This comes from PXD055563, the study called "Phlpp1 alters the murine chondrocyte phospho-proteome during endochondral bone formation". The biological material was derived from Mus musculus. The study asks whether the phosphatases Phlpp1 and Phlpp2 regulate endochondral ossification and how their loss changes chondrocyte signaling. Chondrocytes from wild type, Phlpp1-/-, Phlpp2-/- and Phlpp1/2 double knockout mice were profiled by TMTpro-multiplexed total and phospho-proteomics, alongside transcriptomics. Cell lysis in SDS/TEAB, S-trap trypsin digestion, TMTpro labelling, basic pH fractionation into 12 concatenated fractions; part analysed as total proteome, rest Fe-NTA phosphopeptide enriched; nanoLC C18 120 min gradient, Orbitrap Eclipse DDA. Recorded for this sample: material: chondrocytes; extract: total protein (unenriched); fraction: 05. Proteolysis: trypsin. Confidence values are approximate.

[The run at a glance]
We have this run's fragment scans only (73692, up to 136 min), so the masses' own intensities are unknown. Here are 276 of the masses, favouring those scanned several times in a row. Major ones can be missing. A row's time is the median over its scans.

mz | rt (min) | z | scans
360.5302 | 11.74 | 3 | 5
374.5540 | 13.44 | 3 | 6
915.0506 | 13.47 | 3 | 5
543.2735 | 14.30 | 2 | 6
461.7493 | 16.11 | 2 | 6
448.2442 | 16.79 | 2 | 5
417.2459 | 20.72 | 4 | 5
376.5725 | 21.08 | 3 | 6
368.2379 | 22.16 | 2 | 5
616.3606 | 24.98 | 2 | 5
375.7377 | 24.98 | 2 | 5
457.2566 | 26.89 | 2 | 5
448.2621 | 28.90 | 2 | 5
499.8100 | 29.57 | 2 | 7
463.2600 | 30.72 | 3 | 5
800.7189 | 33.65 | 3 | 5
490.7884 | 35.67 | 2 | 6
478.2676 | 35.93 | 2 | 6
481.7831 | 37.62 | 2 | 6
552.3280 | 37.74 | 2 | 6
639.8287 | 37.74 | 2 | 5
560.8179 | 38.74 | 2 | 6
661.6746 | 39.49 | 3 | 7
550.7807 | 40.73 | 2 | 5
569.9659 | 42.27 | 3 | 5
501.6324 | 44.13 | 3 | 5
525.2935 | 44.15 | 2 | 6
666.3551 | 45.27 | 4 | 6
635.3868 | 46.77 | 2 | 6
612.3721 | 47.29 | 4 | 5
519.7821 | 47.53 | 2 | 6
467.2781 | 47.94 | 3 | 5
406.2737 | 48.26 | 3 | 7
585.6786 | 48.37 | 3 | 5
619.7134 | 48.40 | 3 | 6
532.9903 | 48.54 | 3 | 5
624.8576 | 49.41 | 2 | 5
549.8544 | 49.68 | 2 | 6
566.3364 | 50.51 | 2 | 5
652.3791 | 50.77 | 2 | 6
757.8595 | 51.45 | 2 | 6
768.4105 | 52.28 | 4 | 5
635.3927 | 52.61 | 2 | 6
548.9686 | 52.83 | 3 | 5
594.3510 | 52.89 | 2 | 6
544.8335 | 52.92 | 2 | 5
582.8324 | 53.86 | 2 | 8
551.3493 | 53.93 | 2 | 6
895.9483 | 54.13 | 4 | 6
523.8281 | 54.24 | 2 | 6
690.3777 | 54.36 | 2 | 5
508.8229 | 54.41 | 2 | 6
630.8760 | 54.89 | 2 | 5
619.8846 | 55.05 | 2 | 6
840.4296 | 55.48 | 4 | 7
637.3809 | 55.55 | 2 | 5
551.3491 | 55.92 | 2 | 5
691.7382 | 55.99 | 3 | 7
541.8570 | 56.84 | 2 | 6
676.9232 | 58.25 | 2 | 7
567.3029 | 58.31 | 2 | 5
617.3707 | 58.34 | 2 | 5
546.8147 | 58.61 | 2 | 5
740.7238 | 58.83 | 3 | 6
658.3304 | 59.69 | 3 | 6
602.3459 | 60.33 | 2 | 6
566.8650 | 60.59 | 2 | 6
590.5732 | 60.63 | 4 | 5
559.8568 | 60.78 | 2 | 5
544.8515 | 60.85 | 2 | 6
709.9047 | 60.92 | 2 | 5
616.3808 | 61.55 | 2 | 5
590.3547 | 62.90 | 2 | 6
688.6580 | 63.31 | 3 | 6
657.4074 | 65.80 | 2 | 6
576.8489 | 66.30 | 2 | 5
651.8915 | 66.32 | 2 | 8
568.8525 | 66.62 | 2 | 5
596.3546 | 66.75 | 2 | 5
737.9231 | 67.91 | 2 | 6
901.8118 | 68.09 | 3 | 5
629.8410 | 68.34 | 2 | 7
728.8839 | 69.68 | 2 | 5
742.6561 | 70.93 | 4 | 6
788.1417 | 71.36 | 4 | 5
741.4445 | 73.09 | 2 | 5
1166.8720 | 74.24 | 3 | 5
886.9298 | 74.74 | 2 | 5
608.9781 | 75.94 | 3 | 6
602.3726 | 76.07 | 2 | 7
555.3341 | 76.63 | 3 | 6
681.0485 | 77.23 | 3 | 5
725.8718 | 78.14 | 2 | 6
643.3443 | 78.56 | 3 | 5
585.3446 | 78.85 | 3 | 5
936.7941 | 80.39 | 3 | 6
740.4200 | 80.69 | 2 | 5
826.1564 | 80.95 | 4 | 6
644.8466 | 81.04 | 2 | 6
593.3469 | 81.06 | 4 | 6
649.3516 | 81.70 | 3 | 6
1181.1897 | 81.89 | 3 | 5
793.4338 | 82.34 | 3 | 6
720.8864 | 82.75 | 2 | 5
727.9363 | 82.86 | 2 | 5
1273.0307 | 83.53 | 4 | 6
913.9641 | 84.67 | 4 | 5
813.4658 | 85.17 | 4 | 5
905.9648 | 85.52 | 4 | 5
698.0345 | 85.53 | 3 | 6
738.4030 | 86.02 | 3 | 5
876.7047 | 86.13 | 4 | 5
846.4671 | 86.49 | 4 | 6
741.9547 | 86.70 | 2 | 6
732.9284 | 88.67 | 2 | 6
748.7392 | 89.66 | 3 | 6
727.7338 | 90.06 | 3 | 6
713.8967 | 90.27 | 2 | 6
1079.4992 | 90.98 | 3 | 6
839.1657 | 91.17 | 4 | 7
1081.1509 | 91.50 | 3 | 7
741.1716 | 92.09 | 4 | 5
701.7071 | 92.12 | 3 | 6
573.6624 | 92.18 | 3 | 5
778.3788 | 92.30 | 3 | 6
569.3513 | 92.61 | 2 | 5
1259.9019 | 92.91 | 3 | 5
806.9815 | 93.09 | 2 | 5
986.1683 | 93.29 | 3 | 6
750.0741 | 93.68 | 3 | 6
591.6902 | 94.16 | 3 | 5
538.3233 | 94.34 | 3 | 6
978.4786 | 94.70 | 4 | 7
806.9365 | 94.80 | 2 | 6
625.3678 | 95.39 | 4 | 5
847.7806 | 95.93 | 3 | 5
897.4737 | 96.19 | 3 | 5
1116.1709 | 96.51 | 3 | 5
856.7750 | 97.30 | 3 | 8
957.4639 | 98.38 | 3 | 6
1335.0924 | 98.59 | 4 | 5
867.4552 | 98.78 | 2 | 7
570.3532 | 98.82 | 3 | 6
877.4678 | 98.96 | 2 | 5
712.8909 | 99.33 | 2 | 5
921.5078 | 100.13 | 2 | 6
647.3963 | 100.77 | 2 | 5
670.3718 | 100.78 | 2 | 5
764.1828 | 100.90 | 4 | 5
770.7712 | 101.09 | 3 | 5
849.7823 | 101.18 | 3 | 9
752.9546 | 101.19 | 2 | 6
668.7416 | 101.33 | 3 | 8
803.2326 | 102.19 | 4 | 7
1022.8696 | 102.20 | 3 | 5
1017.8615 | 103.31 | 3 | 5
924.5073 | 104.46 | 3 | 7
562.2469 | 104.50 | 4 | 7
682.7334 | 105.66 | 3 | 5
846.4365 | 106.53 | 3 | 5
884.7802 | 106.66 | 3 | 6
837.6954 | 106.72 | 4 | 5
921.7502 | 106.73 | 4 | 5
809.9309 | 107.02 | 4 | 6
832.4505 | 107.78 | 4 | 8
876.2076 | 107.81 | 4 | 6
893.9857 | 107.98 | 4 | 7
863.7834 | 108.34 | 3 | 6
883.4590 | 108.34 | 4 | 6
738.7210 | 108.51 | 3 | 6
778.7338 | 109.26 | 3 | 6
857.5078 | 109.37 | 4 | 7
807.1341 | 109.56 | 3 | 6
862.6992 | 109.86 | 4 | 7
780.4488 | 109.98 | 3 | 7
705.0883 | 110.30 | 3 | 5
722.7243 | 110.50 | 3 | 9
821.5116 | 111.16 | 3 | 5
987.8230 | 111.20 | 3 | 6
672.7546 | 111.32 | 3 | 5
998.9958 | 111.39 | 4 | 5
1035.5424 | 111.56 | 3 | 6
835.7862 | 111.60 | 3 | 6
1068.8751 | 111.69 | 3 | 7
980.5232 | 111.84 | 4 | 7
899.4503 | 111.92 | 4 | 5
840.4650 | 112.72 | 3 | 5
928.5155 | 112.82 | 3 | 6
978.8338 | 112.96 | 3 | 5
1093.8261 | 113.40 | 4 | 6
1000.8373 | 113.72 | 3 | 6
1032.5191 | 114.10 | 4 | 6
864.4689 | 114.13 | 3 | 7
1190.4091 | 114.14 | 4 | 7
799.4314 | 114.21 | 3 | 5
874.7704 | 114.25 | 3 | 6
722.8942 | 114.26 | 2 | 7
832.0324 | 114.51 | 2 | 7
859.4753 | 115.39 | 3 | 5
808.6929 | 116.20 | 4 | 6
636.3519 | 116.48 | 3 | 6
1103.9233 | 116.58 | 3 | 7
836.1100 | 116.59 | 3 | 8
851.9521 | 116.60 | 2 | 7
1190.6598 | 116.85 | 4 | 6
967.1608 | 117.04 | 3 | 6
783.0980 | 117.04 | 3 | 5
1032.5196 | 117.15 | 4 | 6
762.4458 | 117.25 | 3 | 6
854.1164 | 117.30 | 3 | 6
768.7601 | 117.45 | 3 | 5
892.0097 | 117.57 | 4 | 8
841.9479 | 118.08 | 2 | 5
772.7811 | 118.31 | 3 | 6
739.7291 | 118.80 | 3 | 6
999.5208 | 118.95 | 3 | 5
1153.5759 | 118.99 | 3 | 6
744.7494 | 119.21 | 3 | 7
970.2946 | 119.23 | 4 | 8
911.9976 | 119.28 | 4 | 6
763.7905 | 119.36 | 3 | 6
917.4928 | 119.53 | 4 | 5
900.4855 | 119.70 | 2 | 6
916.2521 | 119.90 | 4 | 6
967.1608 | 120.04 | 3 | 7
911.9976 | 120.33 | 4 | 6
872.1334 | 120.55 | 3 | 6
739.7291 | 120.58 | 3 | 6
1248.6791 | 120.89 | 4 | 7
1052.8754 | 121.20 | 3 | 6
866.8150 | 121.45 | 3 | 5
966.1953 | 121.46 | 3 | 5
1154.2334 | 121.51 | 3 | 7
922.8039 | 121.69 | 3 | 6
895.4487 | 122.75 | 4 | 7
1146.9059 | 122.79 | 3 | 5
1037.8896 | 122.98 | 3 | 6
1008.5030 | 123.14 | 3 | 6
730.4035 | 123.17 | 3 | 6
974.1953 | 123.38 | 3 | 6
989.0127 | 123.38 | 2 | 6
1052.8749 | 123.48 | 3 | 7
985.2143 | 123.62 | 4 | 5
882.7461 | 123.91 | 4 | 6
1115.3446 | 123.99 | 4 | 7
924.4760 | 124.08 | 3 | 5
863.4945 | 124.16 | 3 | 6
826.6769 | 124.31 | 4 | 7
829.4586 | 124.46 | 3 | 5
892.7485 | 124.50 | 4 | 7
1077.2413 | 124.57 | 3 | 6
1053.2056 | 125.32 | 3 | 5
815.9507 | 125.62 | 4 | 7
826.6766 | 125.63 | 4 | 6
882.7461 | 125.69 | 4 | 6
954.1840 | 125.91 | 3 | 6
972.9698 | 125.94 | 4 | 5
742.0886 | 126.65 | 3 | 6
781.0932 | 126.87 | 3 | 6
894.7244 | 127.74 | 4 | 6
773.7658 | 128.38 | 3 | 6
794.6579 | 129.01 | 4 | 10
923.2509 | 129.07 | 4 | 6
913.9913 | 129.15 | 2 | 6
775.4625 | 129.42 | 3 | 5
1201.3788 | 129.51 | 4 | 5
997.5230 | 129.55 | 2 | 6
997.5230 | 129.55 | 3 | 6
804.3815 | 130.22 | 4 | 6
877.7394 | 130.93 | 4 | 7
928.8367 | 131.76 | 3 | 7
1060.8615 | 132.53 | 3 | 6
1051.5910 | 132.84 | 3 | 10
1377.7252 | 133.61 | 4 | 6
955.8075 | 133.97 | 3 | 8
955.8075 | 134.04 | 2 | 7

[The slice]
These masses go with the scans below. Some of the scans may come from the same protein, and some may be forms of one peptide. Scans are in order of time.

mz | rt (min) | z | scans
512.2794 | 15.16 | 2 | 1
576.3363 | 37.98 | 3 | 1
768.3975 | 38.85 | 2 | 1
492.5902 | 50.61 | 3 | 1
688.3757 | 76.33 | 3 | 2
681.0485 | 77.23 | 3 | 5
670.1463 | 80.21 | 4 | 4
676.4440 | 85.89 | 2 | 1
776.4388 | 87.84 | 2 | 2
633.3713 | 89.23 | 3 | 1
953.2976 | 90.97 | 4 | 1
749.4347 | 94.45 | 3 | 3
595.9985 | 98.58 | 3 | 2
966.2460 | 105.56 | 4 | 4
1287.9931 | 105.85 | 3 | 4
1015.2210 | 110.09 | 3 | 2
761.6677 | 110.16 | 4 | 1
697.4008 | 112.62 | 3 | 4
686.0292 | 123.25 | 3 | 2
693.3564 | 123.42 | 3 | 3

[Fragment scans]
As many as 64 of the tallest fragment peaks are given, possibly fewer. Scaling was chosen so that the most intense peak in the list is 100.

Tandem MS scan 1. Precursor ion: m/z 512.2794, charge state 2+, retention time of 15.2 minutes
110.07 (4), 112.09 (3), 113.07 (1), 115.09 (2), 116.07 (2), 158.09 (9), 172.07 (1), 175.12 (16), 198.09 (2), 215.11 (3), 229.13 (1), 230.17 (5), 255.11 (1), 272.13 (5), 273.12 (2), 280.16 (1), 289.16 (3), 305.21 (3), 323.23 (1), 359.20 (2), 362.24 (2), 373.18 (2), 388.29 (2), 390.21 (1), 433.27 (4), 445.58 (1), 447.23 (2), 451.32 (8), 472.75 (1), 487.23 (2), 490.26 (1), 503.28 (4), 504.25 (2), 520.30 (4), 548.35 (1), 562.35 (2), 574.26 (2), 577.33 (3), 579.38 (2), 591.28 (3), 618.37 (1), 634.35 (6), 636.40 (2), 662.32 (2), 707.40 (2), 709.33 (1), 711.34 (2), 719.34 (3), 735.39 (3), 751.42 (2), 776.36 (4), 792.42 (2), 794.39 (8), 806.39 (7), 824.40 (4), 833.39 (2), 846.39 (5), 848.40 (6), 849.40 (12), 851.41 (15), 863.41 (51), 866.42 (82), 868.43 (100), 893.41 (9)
Ions assigned: 112.09 imm R-NH3, 158.09 y1-NH3, 175.12 y1, 215.11 y2-NH3, 272.13 y3-NH3, 289.16 y3, 305.21 intact tag, 362.24 b1, 373.18 y4-NH3, 390.21 y4, 433.27 b2, 447.23 y5, 487.23 y6-NH3, 503.28 precursor-H2O(2+), 504.25 y6, 520.30 b3, 574.26 y7-NH3, 577.33 b4, 591.28 y7, 634.35 b5, 662.32 y8, 707.40 a6, 735.39 b6, 792.42 b7
Candidates, best first:
  (tmtpro)-GASGGTGGR [firm]
From: TSC22 domain family protein 4 (Tsc22d4, Q9EQN3)

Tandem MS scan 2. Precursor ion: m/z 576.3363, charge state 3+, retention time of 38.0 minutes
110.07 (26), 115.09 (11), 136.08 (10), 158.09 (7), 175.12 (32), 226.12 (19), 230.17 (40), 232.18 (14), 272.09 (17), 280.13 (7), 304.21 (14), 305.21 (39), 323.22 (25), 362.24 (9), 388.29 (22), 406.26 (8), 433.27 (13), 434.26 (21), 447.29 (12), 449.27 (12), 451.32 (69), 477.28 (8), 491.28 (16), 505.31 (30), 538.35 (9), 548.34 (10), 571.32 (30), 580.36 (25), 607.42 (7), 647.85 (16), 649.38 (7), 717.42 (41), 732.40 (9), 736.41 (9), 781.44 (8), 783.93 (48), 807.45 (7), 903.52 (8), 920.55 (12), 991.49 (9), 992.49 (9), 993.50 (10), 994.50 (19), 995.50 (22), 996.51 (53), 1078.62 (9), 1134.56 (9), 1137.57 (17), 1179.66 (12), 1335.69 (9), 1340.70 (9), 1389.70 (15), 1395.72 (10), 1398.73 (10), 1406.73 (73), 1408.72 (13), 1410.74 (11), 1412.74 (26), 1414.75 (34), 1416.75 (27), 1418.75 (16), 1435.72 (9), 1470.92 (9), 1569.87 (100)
Ions assigned: 304.21 y2(2+), 305.21 intact tag, 362.24 b1, 449.27 b2, 451.32 y1, 548.34 b3, 607.42 y2, 649.38 b4, 736.41 b5, 807.45 b6, 903.52 y5-NH3, 920.55 y5, 1078.62 y7, 1179.66 y8
Candidates, best first:
  (tmtpro)-GSVTSAPTDRK(tmtpro) [good]
From: RNA exonuclease 4 (Rexo4, Q6PAQ4)

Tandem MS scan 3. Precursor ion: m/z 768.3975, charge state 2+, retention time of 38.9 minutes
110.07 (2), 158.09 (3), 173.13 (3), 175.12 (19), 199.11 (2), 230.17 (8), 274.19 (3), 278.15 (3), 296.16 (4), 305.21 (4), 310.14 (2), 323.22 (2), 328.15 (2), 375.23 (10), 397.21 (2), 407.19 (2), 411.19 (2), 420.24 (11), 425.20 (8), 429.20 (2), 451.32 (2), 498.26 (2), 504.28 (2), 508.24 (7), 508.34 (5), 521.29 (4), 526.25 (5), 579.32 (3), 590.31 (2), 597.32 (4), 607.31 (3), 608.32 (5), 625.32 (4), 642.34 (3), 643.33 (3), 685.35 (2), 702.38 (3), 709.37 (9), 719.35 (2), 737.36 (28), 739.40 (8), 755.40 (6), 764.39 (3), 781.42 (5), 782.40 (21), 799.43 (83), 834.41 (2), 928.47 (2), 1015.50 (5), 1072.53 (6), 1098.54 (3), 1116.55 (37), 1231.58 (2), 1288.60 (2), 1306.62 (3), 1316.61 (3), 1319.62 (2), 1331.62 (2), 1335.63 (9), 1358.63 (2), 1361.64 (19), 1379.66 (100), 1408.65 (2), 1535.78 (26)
Ions assigned: 158.09 y1-NH3, 175.12 y1, 199.11 int. PT, 274.19 y2, 278.15 int. PPT-H2O, 296.16 int. PPT, 305.21 intact tag, 310.14 int. PTE-H2O, 328.15 int. PTE, 375.23 y3, 411.19 int. SEPP, 420.24 b1, 425.20 int. EPPT, 429.20 int. PTET, 504.28 y4, 521.29 b2, 526.25 int. PPTET, 590.31 b3-H2O, 608.32 b3, 625.32 int. PPTETV, 685.35 y6-NH3, 702.38 y6, 709.37 a4, 719.35 b4-H2O, 737.36 b4, 781.42 y7-H2O, 782.40 y7-NH3, 799.43 y7, 834.41 b5, 928.47 y8, 1015.50 y9, 1098.54 y10-H2O, 1116.55 y10, 1535.78 precursor
Candidates, best first:
  (tmtpro)-DTSEPPTETVR [firm]
From: Alpha-2-macroglobulin (A2M, Q7SIH1, Bos taurus), a common contaminant

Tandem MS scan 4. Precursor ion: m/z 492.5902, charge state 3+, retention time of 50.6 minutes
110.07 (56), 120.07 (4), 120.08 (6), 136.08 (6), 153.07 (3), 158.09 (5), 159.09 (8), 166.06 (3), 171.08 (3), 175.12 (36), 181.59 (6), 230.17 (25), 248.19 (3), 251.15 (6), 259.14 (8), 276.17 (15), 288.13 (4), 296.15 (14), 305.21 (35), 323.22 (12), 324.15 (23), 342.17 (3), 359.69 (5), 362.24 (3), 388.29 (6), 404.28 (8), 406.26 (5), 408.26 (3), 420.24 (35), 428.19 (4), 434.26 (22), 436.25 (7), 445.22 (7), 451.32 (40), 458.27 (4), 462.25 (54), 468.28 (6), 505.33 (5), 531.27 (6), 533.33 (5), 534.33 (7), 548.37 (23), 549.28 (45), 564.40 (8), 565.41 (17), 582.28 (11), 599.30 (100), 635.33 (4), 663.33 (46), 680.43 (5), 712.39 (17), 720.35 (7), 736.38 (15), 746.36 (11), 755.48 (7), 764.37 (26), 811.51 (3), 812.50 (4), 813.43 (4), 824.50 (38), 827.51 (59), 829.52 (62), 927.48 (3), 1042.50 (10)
Ions assigned: 110.07 imm H, 158.09 y1-NH3, 159.09 imm W, 175.12 y1, 251.15 int. IH, 259.14 y2-NH3, 276.17 y2, 288.13 int. WT, 296.15 int. HW-CO, 305.21 intact tag, 324.15 int. HW, 406.26 a1, 434.26 b1, 445.22 y3-NH3, 462.25 y3, 531.27 b2-H2O, 549.28 b2, 582.28 y4-NH3, 599.30 y4, 635.33 a3, 663.33 b3, 712.39 y5, 736.38 a4, 746.36 b4-H2O, 764.37 b4, 813.43 y6, 927.48 y7, 1042.50 y8
Candidates, best first:
  (tmtpro)-EDNTIHWTR [firm]
From: Alpha-2-macroglobulin (A2M, Q7SIH1, Bos taurus), a common contaminant

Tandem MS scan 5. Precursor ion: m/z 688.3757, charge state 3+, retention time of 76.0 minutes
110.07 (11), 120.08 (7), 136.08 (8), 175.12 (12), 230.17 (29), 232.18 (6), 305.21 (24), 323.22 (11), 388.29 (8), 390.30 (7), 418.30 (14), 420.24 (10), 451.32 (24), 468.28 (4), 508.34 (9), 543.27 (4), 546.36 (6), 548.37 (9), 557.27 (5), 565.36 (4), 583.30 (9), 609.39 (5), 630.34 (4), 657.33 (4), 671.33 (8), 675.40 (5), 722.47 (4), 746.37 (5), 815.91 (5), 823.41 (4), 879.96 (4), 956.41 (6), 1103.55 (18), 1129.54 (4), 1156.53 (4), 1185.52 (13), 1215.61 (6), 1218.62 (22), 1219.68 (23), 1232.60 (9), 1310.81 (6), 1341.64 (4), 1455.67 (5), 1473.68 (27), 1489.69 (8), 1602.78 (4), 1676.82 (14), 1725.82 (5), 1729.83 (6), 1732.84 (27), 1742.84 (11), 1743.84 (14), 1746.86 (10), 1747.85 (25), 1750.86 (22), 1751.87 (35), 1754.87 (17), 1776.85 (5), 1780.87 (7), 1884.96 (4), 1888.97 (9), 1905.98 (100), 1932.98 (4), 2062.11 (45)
Ions assigned: 305.21 intact tag, 390.30 a1, 418.30 b1, 451.32 y1, 508.34 y2, 546.36 b2, 609.39 y3, 630.34 y9(2+), 675.40 b3, 722.47 y4, 823.41 y12(2+), 1341.64 b9
Candidates, best first:
  (tmtpro)-IQEEGTEVELTGK(tmtpro), carrying a sodium ion in place of a proton (+21.982 Da) at an undetermined site [tentative]
From: Alpha-2-macroglobulin (A2M, Q7SIH1, Bos taurus), a common contaminant, if the peptide is right

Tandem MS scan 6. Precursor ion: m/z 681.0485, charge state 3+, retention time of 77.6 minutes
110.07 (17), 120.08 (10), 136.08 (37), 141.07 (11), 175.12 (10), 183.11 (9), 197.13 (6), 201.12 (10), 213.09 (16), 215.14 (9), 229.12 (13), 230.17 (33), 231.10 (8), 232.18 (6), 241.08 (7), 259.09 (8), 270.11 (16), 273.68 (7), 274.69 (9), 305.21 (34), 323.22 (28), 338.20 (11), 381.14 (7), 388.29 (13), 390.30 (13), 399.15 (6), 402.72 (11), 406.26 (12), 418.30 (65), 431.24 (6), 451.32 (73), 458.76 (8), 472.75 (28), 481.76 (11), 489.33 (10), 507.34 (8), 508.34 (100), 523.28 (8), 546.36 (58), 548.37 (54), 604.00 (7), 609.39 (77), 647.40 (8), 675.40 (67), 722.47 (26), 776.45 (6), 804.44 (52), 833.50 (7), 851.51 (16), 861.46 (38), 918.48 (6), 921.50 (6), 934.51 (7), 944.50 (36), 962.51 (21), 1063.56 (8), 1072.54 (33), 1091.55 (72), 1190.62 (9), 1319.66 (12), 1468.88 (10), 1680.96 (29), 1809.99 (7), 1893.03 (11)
Ions assigned: 197.13 int. LT-H2O, 201.12 int. EV-CO, 213.09 int. TE-H2O, 215.14 int. LT, 229.12 int. EV, 231.10 int. TE, 241.08 int. EE-H2O, 259.09 int. EE, 305.21 intact tag, 390.30 a1, 418.30 b1, 451.32 y1, 508.34 y2, 546.36 b2, 609.39 y3, 647.40 a3, 675.40 b3, 722.47 y4, 776.45 a4, 804.44 b4, 833.50 y5-H2O, 851.51 y5, 861.46 b5, 934.51 a6, 944.50 b6-H2O, 962.51 b6, 1063.56 a7, 1091.55 b7, 1190.62 b8, 1319.66 b9
Candidates, best first:
  (tmtpro)-IQEEGTEVELTGK(tmtpro) [firm]
From: Alpha-2-macroglobulin (A2M, Q7SIH1, Bos taurus), a common contaminant

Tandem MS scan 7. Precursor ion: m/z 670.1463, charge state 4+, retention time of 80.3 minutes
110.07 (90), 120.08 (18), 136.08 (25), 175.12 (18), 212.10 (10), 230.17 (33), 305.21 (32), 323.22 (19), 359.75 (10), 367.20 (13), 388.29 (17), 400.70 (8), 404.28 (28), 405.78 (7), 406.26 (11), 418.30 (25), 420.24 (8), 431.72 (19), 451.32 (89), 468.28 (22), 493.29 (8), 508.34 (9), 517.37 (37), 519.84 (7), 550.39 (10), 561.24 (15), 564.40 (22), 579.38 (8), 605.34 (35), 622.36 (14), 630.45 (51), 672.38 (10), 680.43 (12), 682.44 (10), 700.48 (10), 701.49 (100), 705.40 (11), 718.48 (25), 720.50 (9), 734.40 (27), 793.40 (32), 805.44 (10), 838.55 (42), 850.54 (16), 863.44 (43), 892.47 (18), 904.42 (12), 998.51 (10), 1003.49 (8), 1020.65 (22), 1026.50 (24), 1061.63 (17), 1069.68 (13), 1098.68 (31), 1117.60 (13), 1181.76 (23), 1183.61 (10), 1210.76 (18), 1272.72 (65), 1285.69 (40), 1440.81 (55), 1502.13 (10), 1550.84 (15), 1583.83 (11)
Ions assigned: 110.07 imm H, 175.12 y1, 305.21 intact tag, 404.28 b1, 517.37 b2, 519.84 b7(2+), 630.45 b3, 672.38 y9(2+), 701.49 b4, 720.50 y3, 838.55 b5, 1020.65 b7-H2O, 1061.63 y6, 1272.72 y8, 1440.81 y10
Candidates, best first:
  (tmtpro)-VILAHVTAQPAPNPEDLK(tmtpro)R [firm]
From: Alpha-2-macroglobulin (A2M, Q7SIH1, Bos taurus), a common contaminant

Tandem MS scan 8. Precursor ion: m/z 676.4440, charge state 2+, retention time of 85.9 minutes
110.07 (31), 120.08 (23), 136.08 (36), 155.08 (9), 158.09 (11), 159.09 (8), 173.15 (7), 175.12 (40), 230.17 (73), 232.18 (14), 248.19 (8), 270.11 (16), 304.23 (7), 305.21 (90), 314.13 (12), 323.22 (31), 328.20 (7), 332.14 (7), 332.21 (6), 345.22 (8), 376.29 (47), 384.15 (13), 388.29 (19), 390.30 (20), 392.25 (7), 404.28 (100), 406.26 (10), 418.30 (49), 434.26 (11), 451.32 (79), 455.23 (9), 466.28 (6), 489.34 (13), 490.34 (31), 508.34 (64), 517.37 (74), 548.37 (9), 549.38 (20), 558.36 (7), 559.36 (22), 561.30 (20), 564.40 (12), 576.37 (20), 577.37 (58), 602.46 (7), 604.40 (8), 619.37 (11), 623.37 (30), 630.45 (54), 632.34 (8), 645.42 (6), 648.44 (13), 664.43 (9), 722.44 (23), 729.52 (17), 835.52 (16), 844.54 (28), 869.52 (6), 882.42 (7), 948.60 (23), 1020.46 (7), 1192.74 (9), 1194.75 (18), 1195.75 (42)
Ions assigned: 305.21 intact tag, 376.29 a1, 404.28 b1, 451.32 y1, 508.34 y2, 517.37 b2, 602.46 a3, 623.37 y3, 630.45 b3, 722.44 y4, 729.52 b4, 835.52 y5, 844.54 b5, 948.60 y6
Candidates, best first:
  (tmtpro)-VLLVDGK(tmtpro) [firm]
From: Alpha-2-macroglobulin (A2M, Q7SIH1, Bos taurus), a common contaminant

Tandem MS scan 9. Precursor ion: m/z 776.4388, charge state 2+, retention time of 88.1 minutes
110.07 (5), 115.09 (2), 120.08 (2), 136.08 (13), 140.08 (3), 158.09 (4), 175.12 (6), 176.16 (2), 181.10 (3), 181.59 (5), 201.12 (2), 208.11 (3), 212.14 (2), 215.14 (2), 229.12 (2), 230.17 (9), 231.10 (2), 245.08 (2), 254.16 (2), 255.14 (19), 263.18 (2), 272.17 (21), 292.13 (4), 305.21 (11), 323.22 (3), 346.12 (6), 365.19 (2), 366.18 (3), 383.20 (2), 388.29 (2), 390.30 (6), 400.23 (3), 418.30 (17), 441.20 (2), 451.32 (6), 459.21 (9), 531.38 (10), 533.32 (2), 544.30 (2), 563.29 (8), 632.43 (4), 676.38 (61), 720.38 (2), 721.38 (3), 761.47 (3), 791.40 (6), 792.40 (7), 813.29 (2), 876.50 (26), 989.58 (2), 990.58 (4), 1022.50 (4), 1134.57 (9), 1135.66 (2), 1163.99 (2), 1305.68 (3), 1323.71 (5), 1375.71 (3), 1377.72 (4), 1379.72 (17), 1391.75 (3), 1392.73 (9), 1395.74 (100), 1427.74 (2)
Ions assigned: 136.08 imm Y, 158.09 y1-NH3, 175.12 y1, 201.12 int. DI-CO, 215.14 int. LT, 229.12 int. DI, 231.10 int. TE, 245.08 int. ED, 254.16 y2-H2O, 255.14 y2-NH3, 272.17 y2, 292.13 int. YQ, 305.21 intact tag, 346.12 int. TED, 383.20 y3-NH3, 390.30 a1, 400.23 y3, 418.30 b1, 459.21 int. LTED, 531.38 b2, 563.29 y4, 632.43 b3, 676.38 y5, 761.47 b4, 791.40 y6, 876.50 b5, 989.58 b6, 1134.57 y9
Candidates, best first:
  (tmtpro)-LLTEDIYQPR [firm]
From: Alpha-2-macroglobulin (A2M, Q7SIH1, Bos taurus), a common contaminant

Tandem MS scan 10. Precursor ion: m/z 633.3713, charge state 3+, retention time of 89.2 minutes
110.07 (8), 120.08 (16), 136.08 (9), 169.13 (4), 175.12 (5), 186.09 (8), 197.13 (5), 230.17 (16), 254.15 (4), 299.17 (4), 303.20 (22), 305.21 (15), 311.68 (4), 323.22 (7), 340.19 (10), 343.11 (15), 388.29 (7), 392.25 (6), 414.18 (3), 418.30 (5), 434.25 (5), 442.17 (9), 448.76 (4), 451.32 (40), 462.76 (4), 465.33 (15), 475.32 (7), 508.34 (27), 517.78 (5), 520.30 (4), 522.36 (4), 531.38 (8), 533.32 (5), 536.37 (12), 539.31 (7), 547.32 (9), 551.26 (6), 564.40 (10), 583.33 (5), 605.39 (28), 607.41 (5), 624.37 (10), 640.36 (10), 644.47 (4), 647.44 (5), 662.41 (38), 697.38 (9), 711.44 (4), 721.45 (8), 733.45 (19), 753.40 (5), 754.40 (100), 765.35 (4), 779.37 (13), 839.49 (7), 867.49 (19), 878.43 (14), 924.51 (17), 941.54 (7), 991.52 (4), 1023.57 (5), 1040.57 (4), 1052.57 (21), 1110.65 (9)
Ions assigned: 120.08 imm F, 186.09 int. GQ, 299.17 int. LGQ, 303.20 y3(2+), 305.21 intact tag, 392.25 b1, 451.32 y1, 508.34 y2, 539.31 b2, 605.39 y3, 640.36 b3, 662.41 y4, 697.38 b4, 733.45 y5, 754.40 b5, 839.49 a6, 867.49 b6, 924.51 b7, 1052.57 b8
Candidates, best first:
  (tmtpro)-SFTGGLGQLAGPGK(tmtpro) [firm]
From: TSC22 domain family protein 4 (Tsc22d4, Q9EQN3)

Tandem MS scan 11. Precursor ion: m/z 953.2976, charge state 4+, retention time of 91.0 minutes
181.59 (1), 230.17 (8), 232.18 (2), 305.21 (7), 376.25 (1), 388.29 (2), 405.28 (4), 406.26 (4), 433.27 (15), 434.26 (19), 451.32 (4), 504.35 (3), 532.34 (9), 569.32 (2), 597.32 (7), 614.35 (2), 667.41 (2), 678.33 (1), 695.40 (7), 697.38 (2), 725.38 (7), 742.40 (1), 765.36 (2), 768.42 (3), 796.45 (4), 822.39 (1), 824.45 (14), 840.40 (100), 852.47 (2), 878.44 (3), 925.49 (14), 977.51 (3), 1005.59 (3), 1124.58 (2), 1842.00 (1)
Ions assigned: 305.21 intact tag, 451.32 y1, 678.33 b3, 765.36 b4, 878.44 b5, 977.51 b6, 1005.59 y6, 1124.58 b7
Candidates, best first:
  (tmtpro)-N(deam)EESLVFVQTDK(tmtpro)PIYK(tmtpro)PEQTVK(tmtpro) [good]
From: Alpha-2-macroglobulin (A2M, Q7SIH1, Bos taurus), a common contaminant

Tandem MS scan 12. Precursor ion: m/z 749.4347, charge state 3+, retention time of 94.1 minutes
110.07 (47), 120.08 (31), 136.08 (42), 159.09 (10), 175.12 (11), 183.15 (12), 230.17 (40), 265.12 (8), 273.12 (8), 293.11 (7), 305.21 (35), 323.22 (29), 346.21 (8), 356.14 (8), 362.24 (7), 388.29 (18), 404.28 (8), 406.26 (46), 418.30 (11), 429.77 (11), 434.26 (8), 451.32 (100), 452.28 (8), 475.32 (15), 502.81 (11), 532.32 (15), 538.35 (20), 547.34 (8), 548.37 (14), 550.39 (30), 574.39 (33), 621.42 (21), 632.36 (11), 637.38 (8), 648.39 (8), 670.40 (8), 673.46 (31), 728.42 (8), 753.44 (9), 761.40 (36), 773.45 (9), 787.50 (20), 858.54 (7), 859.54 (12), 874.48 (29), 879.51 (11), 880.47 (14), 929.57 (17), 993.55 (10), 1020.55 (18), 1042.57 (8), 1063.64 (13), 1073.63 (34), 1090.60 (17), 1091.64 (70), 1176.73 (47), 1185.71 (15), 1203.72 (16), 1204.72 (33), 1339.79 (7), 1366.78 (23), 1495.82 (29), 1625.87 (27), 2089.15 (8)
Ions assigned: 136.08 imm Y, 305.21 intact tag, 346.21 b3(2+), 451.32 y1, 452.28 b5(2+), 502.81 b6(2+), 550.39 y2, 621.42 y3, 773.45 b4-NH3, 879.51 y5, 1042.57 y6, 1063.64 a7, 1073.63 b7-H2O, 1091.64 b7, 1176.73 a8, 1204.72 b8, 1625.87 b11
Candidates, best first:
  (tmtpro)-RTEVLTSLYEEAVK(tmtpro) [firm]
From: Alpha-2-macroglobulin (A2M, Q7SIH1, Bos taurus), a common contaminant
Likely interfering peptide: (tmtpro)-AVVVNAAQLASYSQSK(tmtpro)/3 at m/z 748.77, with 475.32 b2, 538.35 y2, 574.39 b3, 673.46 b4, 753.44 y4, 787.50 b5, 858.54 b6, 929.57 b7

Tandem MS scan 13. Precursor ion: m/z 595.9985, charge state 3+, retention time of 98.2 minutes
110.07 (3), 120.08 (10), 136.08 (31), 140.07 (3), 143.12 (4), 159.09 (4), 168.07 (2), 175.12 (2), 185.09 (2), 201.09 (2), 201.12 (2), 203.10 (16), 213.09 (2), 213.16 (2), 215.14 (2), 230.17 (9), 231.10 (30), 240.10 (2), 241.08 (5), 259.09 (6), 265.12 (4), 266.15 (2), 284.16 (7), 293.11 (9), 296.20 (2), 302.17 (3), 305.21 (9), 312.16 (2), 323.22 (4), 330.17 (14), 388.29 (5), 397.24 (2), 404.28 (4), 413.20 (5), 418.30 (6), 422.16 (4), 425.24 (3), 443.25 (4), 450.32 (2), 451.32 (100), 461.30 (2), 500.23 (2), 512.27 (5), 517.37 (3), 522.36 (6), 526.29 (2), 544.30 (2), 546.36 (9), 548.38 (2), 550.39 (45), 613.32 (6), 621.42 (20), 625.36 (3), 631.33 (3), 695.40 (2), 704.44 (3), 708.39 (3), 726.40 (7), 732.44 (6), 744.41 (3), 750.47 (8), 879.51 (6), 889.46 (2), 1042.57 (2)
Relative to scan 12, the neutral mass is about 460.31 Da lighter. Shared peaks include that scan's y1, y2, y3, y5 and y6. Moved by the same mass: that scan's b7 to 631.33 (b6 here), b8 to 744.41 (b7 here).
Ions assigned: 136.08 imm Y, 201.09 int. EA, 201.12 int. SL, 203.10 a2, 213.09 b2-H2O, 213.16 int. VL, 215.14 int. LT, 231.10 b2, 241.08 int. EE-H2O, 259.09 int. EE, 265.12 int. YE-CO, 293.11 int. YE, 302.17 a3, 305.21 intact tag, 312.16 b3-H2O, 330.17 b3, 422.16 int. YEE, 425.24 b4-H2O, 443.25 b4, 451.32 y1, 526.29 b5-H2O, 544.30 b5, 550.39 y2, 613.32 b6-H2O, 621.42 y3, 631.33 b6, 726.40 b7-H2O, 744.41 b7, 750.47 y4, 879.51 y5, 889.46 b8-H2O, 1042.57 y6
Candidates, best first:
  TEVLTSLYEEAVK(tmtpro) [firm]
From: Alpha-2-macroglobulin (A2M, Q7SIH1, Bos taurus), a common contaminant

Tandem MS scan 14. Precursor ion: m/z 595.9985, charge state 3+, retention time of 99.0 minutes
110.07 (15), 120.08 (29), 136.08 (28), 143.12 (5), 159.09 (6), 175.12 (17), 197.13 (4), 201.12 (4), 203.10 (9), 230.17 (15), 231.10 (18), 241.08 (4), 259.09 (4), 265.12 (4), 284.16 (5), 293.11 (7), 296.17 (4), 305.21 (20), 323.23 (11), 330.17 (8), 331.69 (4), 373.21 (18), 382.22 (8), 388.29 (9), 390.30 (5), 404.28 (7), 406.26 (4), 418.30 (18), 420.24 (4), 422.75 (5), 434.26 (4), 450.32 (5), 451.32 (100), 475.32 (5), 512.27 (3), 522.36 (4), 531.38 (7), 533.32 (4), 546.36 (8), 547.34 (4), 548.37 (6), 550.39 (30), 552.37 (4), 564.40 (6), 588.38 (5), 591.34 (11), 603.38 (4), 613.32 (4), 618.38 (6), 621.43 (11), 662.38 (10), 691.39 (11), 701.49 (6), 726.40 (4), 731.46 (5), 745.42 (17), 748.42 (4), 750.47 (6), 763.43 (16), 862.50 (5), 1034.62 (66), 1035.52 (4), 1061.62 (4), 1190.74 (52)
Same precursor as scan 13. Recurring here: scan 13's b2, b3, y1, y2, y3 and y4.
Ions assigned: 136.08 imm Y, 203.10 a2, 231.10 b2, 305.21 intact tag, 330.17 b3, 451.32 y1, 550.39 y2, 613.32 b6-H2O, 621.43 y3, 726.40 b7-H2O, 750.47 y4
Candidates, best first:
  TEVLTSLYEEAVK(tmtpro) [firm]
From: Alpha-2-macroglobulin (A2M, Q7SIH1, Bos taurus), a common contaminant

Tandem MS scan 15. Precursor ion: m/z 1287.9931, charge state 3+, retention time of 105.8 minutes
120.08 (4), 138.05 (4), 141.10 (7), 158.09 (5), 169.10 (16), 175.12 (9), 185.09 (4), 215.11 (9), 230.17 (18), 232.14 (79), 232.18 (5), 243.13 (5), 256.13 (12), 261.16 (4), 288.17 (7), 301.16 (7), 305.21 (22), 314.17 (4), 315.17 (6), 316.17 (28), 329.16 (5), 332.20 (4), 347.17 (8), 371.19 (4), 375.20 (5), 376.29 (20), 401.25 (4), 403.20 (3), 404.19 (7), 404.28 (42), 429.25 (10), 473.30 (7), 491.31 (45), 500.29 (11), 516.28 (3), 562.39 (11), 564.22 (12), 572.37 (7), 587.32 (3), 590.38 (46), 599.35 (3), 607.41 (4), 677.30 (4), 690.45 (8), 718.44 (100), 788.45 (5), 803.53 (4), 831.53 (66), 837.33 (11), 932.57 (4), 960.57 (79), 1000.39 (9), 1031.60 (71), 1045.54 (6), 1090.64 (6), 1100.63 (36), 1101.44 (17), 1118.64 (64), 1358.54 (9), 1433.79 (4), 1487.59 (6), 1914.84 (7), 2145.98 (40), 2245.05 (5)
Ions assigned: 120.08 imm F, 141.10 int. PA-CO, 158.09 y1-NH3, 169.10 int. PA, 175.12 y1, 185.09 int. SP, 215.11 y2-NH3, 232.14 y2, 243.13 int. LE, 256.13 int. ASP, 261.16 int. FL, 305.21 intact tag, 314.17 int. LEA, 315.17 int. SVQ, 316.17 int. PAF, 329.16 y3-H2O, 332.20 int. AFL, 347.17 y3, 371.19 int. QLE, 376.29 a1, 403.20 int. SPAF, 404.19 y4, 404.28 b1, 429.25 int. PAFL, 473.30 b2-H2O, 491.31 b2, 500.29 int. PAFLA, 562.39 a3, 564.22 y5, 572.37 b3-H2O, 590.38 b3, 599.35 int. PAFLAV, 677.30 y6, 690.45 a4, 718.44 b4, 788.45 int. PEK(tmtpro)E, 803.53 a5, 831.53 b5, 837.33 y7, 932.57 a6, 960.57 b6, 1000.39 y8, 1031.60 b7, 1045.54 int. PEK(tmtpro)EQE, 1090.64 a8, 1100.63 b8-H2O, 1101.44 y9, 1118.64 b8, 1358.54 y11, 1433.79 b11, 1487.59 y12, 2145.98 y15, 2245.05 y16
Candidates, best first:
  (tmtpro)-VSVQLEASPAFLAVPEK(tmtpro)EQETYC(cam)IC(cam)GN(deam)GR [firm]
From: Alpha-2-macroglobulin (A2M, Q7SIH1, Bos taurus), a common contaminant

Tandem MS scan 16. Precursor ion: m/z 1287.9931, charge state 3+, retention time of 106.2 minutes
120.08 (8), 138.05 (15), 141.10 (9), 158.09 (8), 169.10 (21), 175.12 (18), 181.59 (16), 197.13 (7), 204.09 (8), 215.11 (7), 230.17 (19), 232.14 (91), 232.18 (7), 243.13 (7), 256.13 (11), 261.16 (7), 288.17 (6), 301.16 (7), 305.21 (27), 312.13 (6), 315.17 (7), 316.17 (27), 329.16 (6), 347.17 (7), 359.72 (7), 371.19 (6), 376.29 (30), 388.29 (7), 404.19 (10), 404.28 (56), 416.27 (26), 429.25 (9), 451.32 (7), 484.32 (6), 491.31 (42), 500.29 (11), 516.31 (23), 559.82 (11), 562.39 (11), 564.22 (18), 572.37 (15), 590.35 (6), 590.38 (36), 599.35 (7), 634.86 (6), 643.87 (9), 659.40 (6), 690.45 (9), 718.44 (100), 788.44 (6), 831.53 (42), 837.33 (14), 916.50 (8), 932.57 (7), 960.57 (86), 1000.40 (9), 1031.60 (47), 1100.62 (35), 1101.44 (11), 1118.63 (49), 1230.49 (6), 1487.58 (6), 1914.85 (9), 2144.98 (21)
The same precursor as scan 15 and at about the same time. Shared peaks include scan 15's y2, y3, y4, y5, y7, y8, y9 and y12.
Ions assigned: 120.08 imm F, 141.10 int. PA-CO, 158.09 y1-NH3, 169.10 int. PA, 175.12 y1, 197.13 int. VP, 215.11 y2-NH3, 232.14 y2, 243.13 int. LE, 256.13 int. ASP, 261.16 int. FL, 305.21 intact tag, 315.17 int. SVQ, 316.17 int. PAF, 329.16 y3-H2O, 347.17 y3, 371.19 int. QLE, 376.29 a1, 404.19 y4, 404.28 b1, 429.25 int. PAFL, 491.31 b2, 500.29 int. PAFLA, 562.39 a3, 564.22 y5, 572.37 b3-H2O, 590.38 b3, 659.40 int. PEK(tmtpro), 690.45 a4, 718.44 b4, 788.44 int. PEK(tmtpro)E, 831.53 b5, 837.33 y7, 916.50 int. PEK(tmtpro)EQ, 932.57 a6, 960.57 b6, 1000.40 y8, 1031.60 b7, 1100.62 b8-H2O, 1101.44 y9, 1118.63 b8, 1230.49 y10, 1487.58 y12
Candidates, best first:
  (tmtpro)-VSVQLEASPAFLAVPEK(tmtpro)EQETYC(cam)IC(cam)GN(deam)GR [firm]
From: Alpha-2-macroglobulin (A2M, Q7SIH1, Bos taurus), a common contaminant

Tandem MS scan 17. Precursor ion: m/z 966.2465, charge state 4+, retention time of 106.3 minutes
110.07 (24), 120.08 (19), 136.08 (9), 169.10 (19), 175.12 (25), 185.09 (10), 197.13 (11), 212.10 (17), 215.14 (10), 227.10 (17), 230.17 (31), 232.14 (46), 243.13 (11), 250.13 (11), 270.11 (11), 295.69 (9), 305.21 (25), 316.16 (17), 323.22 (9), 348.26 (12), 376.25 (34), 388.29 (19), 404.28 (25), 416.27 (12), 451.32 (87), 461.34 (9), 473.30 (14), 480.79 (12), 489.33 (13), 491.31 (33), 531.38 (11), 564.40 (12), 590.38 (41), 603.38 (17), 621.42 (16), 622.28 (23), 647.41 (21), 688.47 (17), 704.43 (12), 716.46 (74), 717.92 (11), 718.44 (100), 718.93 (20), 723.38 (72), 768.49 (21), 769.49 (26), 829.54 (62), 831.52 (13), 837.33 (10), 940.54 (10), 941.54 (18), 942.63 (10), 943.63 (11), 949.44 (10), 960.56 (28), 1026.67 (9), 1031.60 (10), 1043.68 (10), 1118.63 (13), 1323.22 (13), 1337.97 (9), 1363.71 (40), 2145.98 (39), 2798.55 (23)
Same neutral mass as scan 15, at another charge and at about the same time. Recurring here: that scan's b5, b6, b7, b8, y1, y2, y7 and y15.
Ions assigned: 120.08 imm F, 136.08 imm Y, 175.12 y1, 232.14 y2, 305.21 intact tag, 316.16 int. PAF, 404.28 b1, 473.30 b2-H2O, 491.31 b2, 590.38 b3, 718.44 b4, 831.52 b5, 837.33 y7, 960.56 b6, 1031.60 b7, 1118.63 b8, 2145.98 y15
Candidates, best first:
  (tmtpro)-VSVQLEASPAFLAVPEK(tmtpro)EQETYC(cam)IC(cam)GN(deam)GR [good]
From: Alpha-2-macroglobulin (A2M, Q7SIH1, Bos taurus), a common contaminant

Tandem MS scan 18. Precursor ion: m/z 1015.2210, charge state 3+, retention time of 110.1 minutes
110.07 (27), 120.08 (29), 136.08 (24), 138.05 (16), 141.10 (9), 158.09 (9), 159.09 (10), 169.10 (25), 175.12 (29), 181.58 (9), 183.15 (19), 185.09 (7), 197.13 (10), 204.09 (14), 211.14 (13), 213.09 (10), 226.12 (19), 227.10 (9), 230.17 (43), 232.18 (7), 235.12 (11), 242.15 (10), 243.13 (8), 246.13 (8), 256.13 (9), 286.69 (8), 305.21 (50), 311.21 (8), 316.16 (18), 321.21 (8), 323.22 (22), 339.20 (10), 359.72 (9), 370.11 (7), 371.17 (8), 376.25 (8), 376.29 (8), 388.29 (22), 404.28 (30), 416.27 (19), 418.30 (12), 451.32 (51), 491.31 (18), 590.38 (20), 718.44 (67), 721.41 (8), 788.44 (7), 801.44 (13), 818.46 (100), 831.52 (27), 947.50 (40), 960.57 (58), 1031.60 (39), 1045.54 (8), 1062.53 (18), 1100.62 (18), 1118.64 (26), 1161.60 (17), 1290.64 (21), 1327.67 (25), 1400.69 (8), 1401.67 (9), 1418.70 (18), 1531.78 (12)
Relative to scan 17, the neutral mass is about 818.32 Da lighter. The peaks in common include scan 17's b1, b2, b3, b4, b5, b6, b7 and b8. Shifted by that mass: scan 17's y15 to 1327.67 (y8 here).
Ions assigned: 120.08 imm F, 136.08 imm Y, 256.13 int. ASP, 305.21 intact tag, 316.16 int. PAF, 376.29 a1, 404.28 b1, 491.31 b2, 590.38 b3, 718.44 b4, 788.44 int. PEK(tmtpro)E, 831.52 b5, 960.57 b6, 1031.60 b7, 1045.54 int. PEK(tmtpro)EQE, 1100.62 b8-H2O, 1118.64 b8, 1327.67 y8
Candidates, best first:
  (tmtpro)-VSVQLEASPAFLAVPEK(tmtpro)EQETY [good]
From: Alpha-2-macroglobulin (A2M, Q7SIH1, Bos taurus), a common contaminant

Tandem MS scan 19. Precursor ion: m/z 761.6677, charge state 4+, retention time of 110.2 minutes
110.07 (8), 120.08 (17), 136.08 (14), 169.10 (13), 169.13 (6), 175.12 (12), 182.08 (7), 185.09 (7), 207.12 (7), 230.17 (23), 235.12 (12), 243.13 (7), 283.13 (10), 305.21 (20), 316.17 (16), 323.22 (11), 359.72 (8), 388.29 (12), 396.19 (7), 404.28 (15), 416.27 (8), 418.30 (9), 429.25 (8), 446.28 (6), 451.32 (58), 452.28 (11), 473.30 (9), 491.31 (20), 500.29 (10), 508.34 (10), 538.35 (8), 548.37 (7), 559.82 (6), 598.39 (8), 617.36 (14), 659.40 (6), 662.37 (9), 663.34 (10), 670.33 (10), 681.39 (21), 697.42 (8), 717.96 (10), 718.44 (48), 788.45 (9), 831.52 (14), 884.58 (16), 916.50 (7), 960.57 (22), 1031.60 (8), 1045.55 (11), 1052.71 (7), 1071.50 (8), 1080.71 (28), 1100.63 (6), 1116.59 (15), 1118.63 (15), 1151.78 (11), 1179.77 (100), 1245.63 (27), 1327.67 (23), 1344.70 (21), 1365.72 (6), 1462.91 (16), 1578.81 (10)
The same neutral mass as scan 18, at another charge and at about the same time. Shared peaks include scan 18's b1, b2, b4, b5, b6, b7, b8 and y8.
Ions assigned: 120.08 imm F, 136.08 imm Y, 182.08 y1, 283.13 y2, 305.21 intact tag, 316.17 int. PAF, 404.28 b1, 429.25 int. PAFL, 473.30 b2-H2O, 491.31 b2, 500.29 int. PAFLA, 659.40 int. PEK(tmtpro), 718.44 b4, 788.45 int. PEK(tmtpro)E, 831.52 b5, 916.50 int. PEK(tmtpro)EQ, 960.57 b6, 1031.60 b7, 1045.55 int. PEK(tmtpro)EQE, 1100.63 b8-H2O, 1118.63 b8, 1327.67 y8
Candidates, best first:
  (tmtpro)-VSVQLEASPAFLAVPEK(tmtpro)EQETY [good]
From: Alpha-2-macroglobulin (A2M, Q7SIH1, Bos taurus), a common contaminant

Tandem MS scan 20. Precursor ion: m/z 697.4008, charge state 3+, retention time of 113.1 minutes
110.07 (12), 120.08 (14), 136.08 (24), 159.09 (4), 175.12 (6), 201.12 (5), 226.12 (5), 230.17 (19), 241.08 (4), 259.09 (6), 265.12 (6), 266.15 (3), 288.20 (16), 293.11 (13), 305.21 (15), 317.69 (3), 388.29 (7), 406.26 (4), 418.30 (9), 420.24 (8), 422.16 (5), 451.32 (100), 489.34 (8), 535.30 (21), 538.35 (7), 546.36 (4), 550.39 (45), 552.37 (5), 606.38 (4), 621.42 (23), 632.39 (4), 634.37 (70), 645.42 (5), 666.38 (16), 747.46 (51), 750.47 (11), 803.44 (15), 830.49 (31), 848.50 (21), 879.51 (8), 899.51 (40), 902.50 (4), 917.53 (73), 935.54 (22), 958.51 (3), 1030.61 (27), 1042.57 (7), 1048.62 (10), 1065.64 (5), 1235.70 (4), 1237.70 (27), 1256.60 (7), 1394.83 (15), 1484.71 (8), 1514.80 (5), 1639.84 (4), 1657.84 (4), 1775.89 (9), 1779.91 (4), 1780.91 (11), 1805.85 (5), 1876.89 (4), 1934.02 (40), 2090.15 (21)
Compared with scan 13, this peptide measures about 304.21 Da heavier. Recurring here: that scan's y1, y2, y3, y4, y5 and y6. Moved by the same mass: that scan's b2 to 535.30, b3 to 634.37, b4 to 747.46, b5 to 848.50, b6 to 935.54.
Ions assigned: 136.08 imm Y, 201.12 int. SL, 241.08 int. EE-H2O, 259.09 int. EE, 265.12 int. YE-CO, 293.11 int. YE, 305.21 intact tag, 406.26 b1, 422.16 int. YEE, 451.32 y1, 535.30 b2, 550.39 y2, 606.38 a3, 621.42 y3, 634.37 b3, 747.46 b4, 750.47 y4, 830.49 b5-H2O, 848.50 b5, 879.51 y5, 917.53 b6-H2O, 935.54 b6, 1030.61 b7-H2O, 1042.57 y6, 1048.62 b7
Candidates, best first:
  (tmtpro)-TEVLTSLYEEAVK(tmtpro) [firm]
From: Alpha-2-macroglobulin (A2M, Q7SIH1, Bos taurus), a common contaminant

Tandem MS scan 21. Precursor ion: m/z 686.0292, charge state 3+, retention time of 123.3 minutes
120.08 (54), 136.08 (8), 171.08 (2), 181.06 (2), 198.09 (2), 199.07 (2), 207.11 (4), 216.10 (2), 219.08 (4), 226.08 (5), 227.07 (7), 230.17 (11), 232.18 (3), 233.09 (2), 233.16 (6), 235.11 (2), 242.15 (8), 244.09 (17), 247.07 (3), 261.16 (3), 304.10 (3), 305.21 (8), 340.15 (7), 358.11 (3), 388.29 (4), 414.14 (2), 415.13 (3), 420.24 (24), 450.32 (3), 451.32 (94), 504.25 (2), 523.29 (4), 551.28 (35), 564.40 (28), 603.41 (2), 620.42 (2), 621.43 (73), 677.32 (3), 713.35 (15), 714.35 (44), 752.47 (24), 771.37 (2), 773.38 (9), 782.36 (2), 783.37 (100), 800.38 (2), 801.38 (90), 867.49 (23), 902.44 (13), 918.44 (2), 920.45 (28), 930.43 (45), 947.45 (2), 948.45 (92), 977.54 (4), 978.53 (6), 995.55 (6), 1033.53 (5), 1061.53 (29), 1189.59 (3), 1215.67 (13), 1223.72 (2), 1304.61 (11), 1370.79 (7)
Ions assigned: 120.08 imm F, 136.08 imm Y, 207.11 int. SF-CO, 216.10 int. QD-CO, 219.08 int. DM-CO, 233.16 int. FL-CO, 235.11 int. SF, 242.15 int. LQ, 244.09 int. QD, 247.07 int. DM, 261.16 int. FL, 304.10 int. DMG, 305.21 intact tag, 420.24 b1, 451.32 y1, 504.25 int. FLQD, 523.29 a2, 551.28 b2, 564.40 y2, 603.41 y3-H2O, 621.43 y3, 714.35 b3, 752.47 y4, 773.38 a4, 783.37 b4-H2O, 801.38 b4, 867.49 y5, 920.45 a5, 930.43 b5-H2O, 948.45 b5, 977.54 y6-H2O, 978.53 y6-NH3, 995.55 y6, 1033.53 a6, 1061.53 b6, 1189.59 b7, 1304.61 b8
Candidates, best first:
  (tmtpro)-DMYSFLQDMGLK(tmtpro) [firm]
From: Alpha-2-macroglobulin (A2M, Q7SIH1, Bos taurus), a common contaminant

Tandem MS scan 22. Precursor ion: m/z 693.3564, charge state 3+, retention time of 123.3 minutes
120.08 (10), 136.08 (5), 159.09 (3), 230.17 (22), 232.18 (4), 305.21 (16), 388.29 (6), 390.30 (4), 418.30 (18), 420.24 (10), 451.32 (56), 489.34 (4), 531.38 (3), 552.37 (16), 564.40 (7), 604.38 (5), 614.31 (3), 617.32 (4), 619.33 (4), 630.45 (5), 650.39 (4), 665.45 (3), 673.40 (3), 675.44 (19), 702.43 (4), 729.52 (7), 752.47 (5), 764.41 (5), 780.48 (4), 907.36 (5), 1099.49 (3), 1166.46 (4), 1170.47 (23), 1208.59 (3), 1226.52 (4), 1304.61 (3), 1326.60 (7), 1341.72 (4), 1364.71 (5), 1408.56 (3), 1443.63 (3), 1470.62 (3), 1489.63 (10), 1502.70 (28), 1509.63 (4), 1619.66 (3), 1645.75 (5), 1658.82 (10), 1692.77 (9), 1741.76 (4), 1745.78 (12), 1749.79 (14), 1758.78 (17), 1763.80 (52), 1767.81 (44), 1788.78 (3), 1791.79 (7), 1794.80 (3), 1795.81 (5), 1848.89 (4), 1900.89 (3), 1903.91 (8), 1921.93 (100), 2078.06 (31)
Against scan 21, the neutral mass is about 21.98 Da heavier. Recurring here: that scan's b1, y1, y2 and y4. Shifted by that mass: that scan's b8 to 1326.60.
Ions assigned: 120.08 imm F, 136.08 imm Y, 305.21 intact tag, 420.24 b1, 451.32 y1, 564.40 y2, 752.47 y4, 1326.60 b8, 1364.71 y9, 1658.82 y11, 2078.06 precursor
Candidates, best first:
  (tmtpro)-DMYSFLQDMGLK(tmtpro) and a sodium ion in place of a proton (+21.982 Da), position not fixed by the fragments [good]
From: Alpha-2-macroglobulin (A2M, Q7SIH1, Bos taurus), a common contaminant

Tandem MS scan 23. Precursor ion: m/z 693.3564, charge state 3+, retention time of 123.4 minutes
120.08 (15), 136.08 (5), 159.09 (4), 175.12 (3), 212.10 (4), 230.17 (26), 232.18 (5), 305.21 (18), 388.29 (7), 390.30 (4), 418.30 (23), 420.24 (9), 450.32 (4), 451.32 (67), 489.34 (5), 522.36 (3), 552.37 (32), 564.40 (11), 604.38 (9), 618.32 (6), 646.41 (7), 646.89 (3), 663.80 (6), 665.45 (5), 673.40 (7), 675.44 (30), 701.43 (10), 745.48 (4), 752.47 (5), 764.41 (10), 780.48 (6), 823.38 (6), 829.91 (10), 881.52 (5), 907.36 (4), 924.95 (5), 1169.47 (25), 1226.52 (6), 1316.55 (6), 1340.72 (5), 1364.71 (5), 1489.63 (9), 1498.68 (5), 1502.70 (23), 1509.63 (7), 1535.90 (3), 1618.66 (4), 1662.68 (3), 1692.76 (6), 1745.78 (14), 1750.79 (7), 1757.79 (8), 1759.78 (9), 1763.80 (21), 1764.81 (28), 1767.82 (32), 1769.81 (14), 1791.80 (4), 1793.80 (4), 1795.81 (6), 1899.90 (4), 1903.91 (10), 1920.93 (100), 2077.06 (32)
The same precursor as scan 22 and at about the same time. The peaks in common include scan 22's b1, y1, y2, y4 and y9.
Ions assigned: 120.08 imm F, 136.08 imm Y, 305.21 intact tag, 420.24 b1, 451.32 y1, 564.40 y2, 752.47 y4, 829.91 y11(2+), 1364.71 y9
Candidates, best first:
  (tmtpro)-DMYSFLQDMGLK(tmtpro) plus a sodium ion in place of a proton (+21.982 Da), site not determined [good]
From: Alpha-2-macroglobulin (A2M, Q7SIH1, Bos taurus), a common contaminant

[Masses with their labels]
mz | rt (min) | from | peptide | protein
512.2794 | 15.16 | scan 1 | (tmtpro)-GASGGTGGR | Tsc22d4
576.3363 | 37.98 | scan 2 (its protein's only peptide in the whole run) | (tmtpro)-GSVTSAPTDRK(tmtpro) | Rexo4 (rests on one peptide)
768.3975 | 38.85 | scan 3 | (tmtpro)-DTSEPPTETVR | A2M of Bos taurus, a contaminant
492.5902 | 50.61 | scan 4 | (tmtpro)-EDNTIHWTR | A2M of Bos taurus, a contaminant
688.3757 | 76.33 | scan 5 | (tmtpro)-IQEEGTEVELTGK(tmtpro) with a sodium ion in place of a proton (+21.982 Da); the site is not settled (only a guess) | A2M of Bos taurus, a contaminant, if the peptide is right
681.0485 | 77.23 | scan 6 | (tmtpro)-IQEEGTEVELTGK(tmtpro) | A2M of Bos taurus, a contaminant
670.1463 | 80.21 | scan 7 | (tmtpro)-VILAHVTAQPAPNPEDLK(tmtpro)R | A2M of Bos taurus, a contaminant
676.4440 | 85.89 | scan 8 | (tmtpro)-VLLVDGK(tmtpro) | A2M of Bos taurus, a contaminant
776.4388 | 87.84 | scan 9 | (tmtpro)-LLTEDIYQPR | A2M of Bos taurus, a contaminant
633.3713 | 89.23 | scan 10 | (tmtpro)-SFTGGLGQLAGPGK(tmtpro) | Tsc22d4
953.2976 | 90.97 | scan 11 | (tmtpro)-N(deam)EESLVFVQTDK(tmtpro)PIYK(tmtpro)PEQTVK(tmtpro) | A2M of Bos taurus, a contaminant
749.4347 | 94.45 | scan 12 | (tmtpro)-RTEVLTSLYEEAVK(tmtpro) | A2M of Bos taurus, a contaminant
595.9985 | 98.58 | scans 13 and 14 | TEVLTSLYEEAVK(tmtpro) | A2M of Bos taurus, a contaminant
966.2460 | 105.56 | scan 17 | (tmtpro)-VSVQLEASPAFLAVPEK(tmtpro)EQETYC(cam)IC(cam)GN(deam)GR | A2M of Bos taurus, a contaminant
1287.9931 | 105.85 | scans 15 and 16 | (tmtpro)-VSVQLEASPAFLAVPEK(tmtpro)EQETYC(cam)IC(cam)GN(deam)GR | A2M of Bos taurus, a contaminant
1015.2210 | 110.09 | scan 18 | (tmtpro)-VSVQLEASPAFLAVPEK(tmtpro)EQETY | A2M of Bos taurus, a contaminant
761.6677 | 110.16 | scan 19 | (tmtpro)-VSVQLEASPAFLAVPEK(tmtpro)EQETY | A2M of Bos taurus, a contaminant
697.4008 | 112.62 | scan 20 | (tmtpro)-TEVLTSLYEEAVK(tmtpro) | A2M of Bos taurus, a contaminant
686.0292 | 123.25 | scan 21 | (tmtpro)-DMYSFLQDMGLK(tmtpro) | A2M of Bos taurus, a contaminant
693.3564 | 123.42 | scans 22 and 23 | (tmtpro)-DMYSFLQDMGLK(tmtpro) with a sodium ion in place of a proton (+21.982 Da); the site is not settled | A2M of Bos taurus, a contaminant

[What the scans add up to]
- Scans 1 and 10: 2 peptides of TSC22 domain family protein 4 (Tsc22d4, Q9EQN3). These scans cover residues 114-122 and 165-178 of its 387 residues.
- Scans 3, 4, 6, 7, 8, 9, 11, 12, 13, 14, 15, 16, 17, 18, 19, 20, 21, 22 and 23: 12 peptides of Alpha-2-macroglobulin (A2M, Q7SIH1, Bos taurus), a common contaminant. These scans cover residues 124-145, 326-338, 369-375, 667-678, 724-734, 826-854, 1200-1222, 1228-1237 and 1249-1267 of its 1510 residues. Scan 5 may belong here too.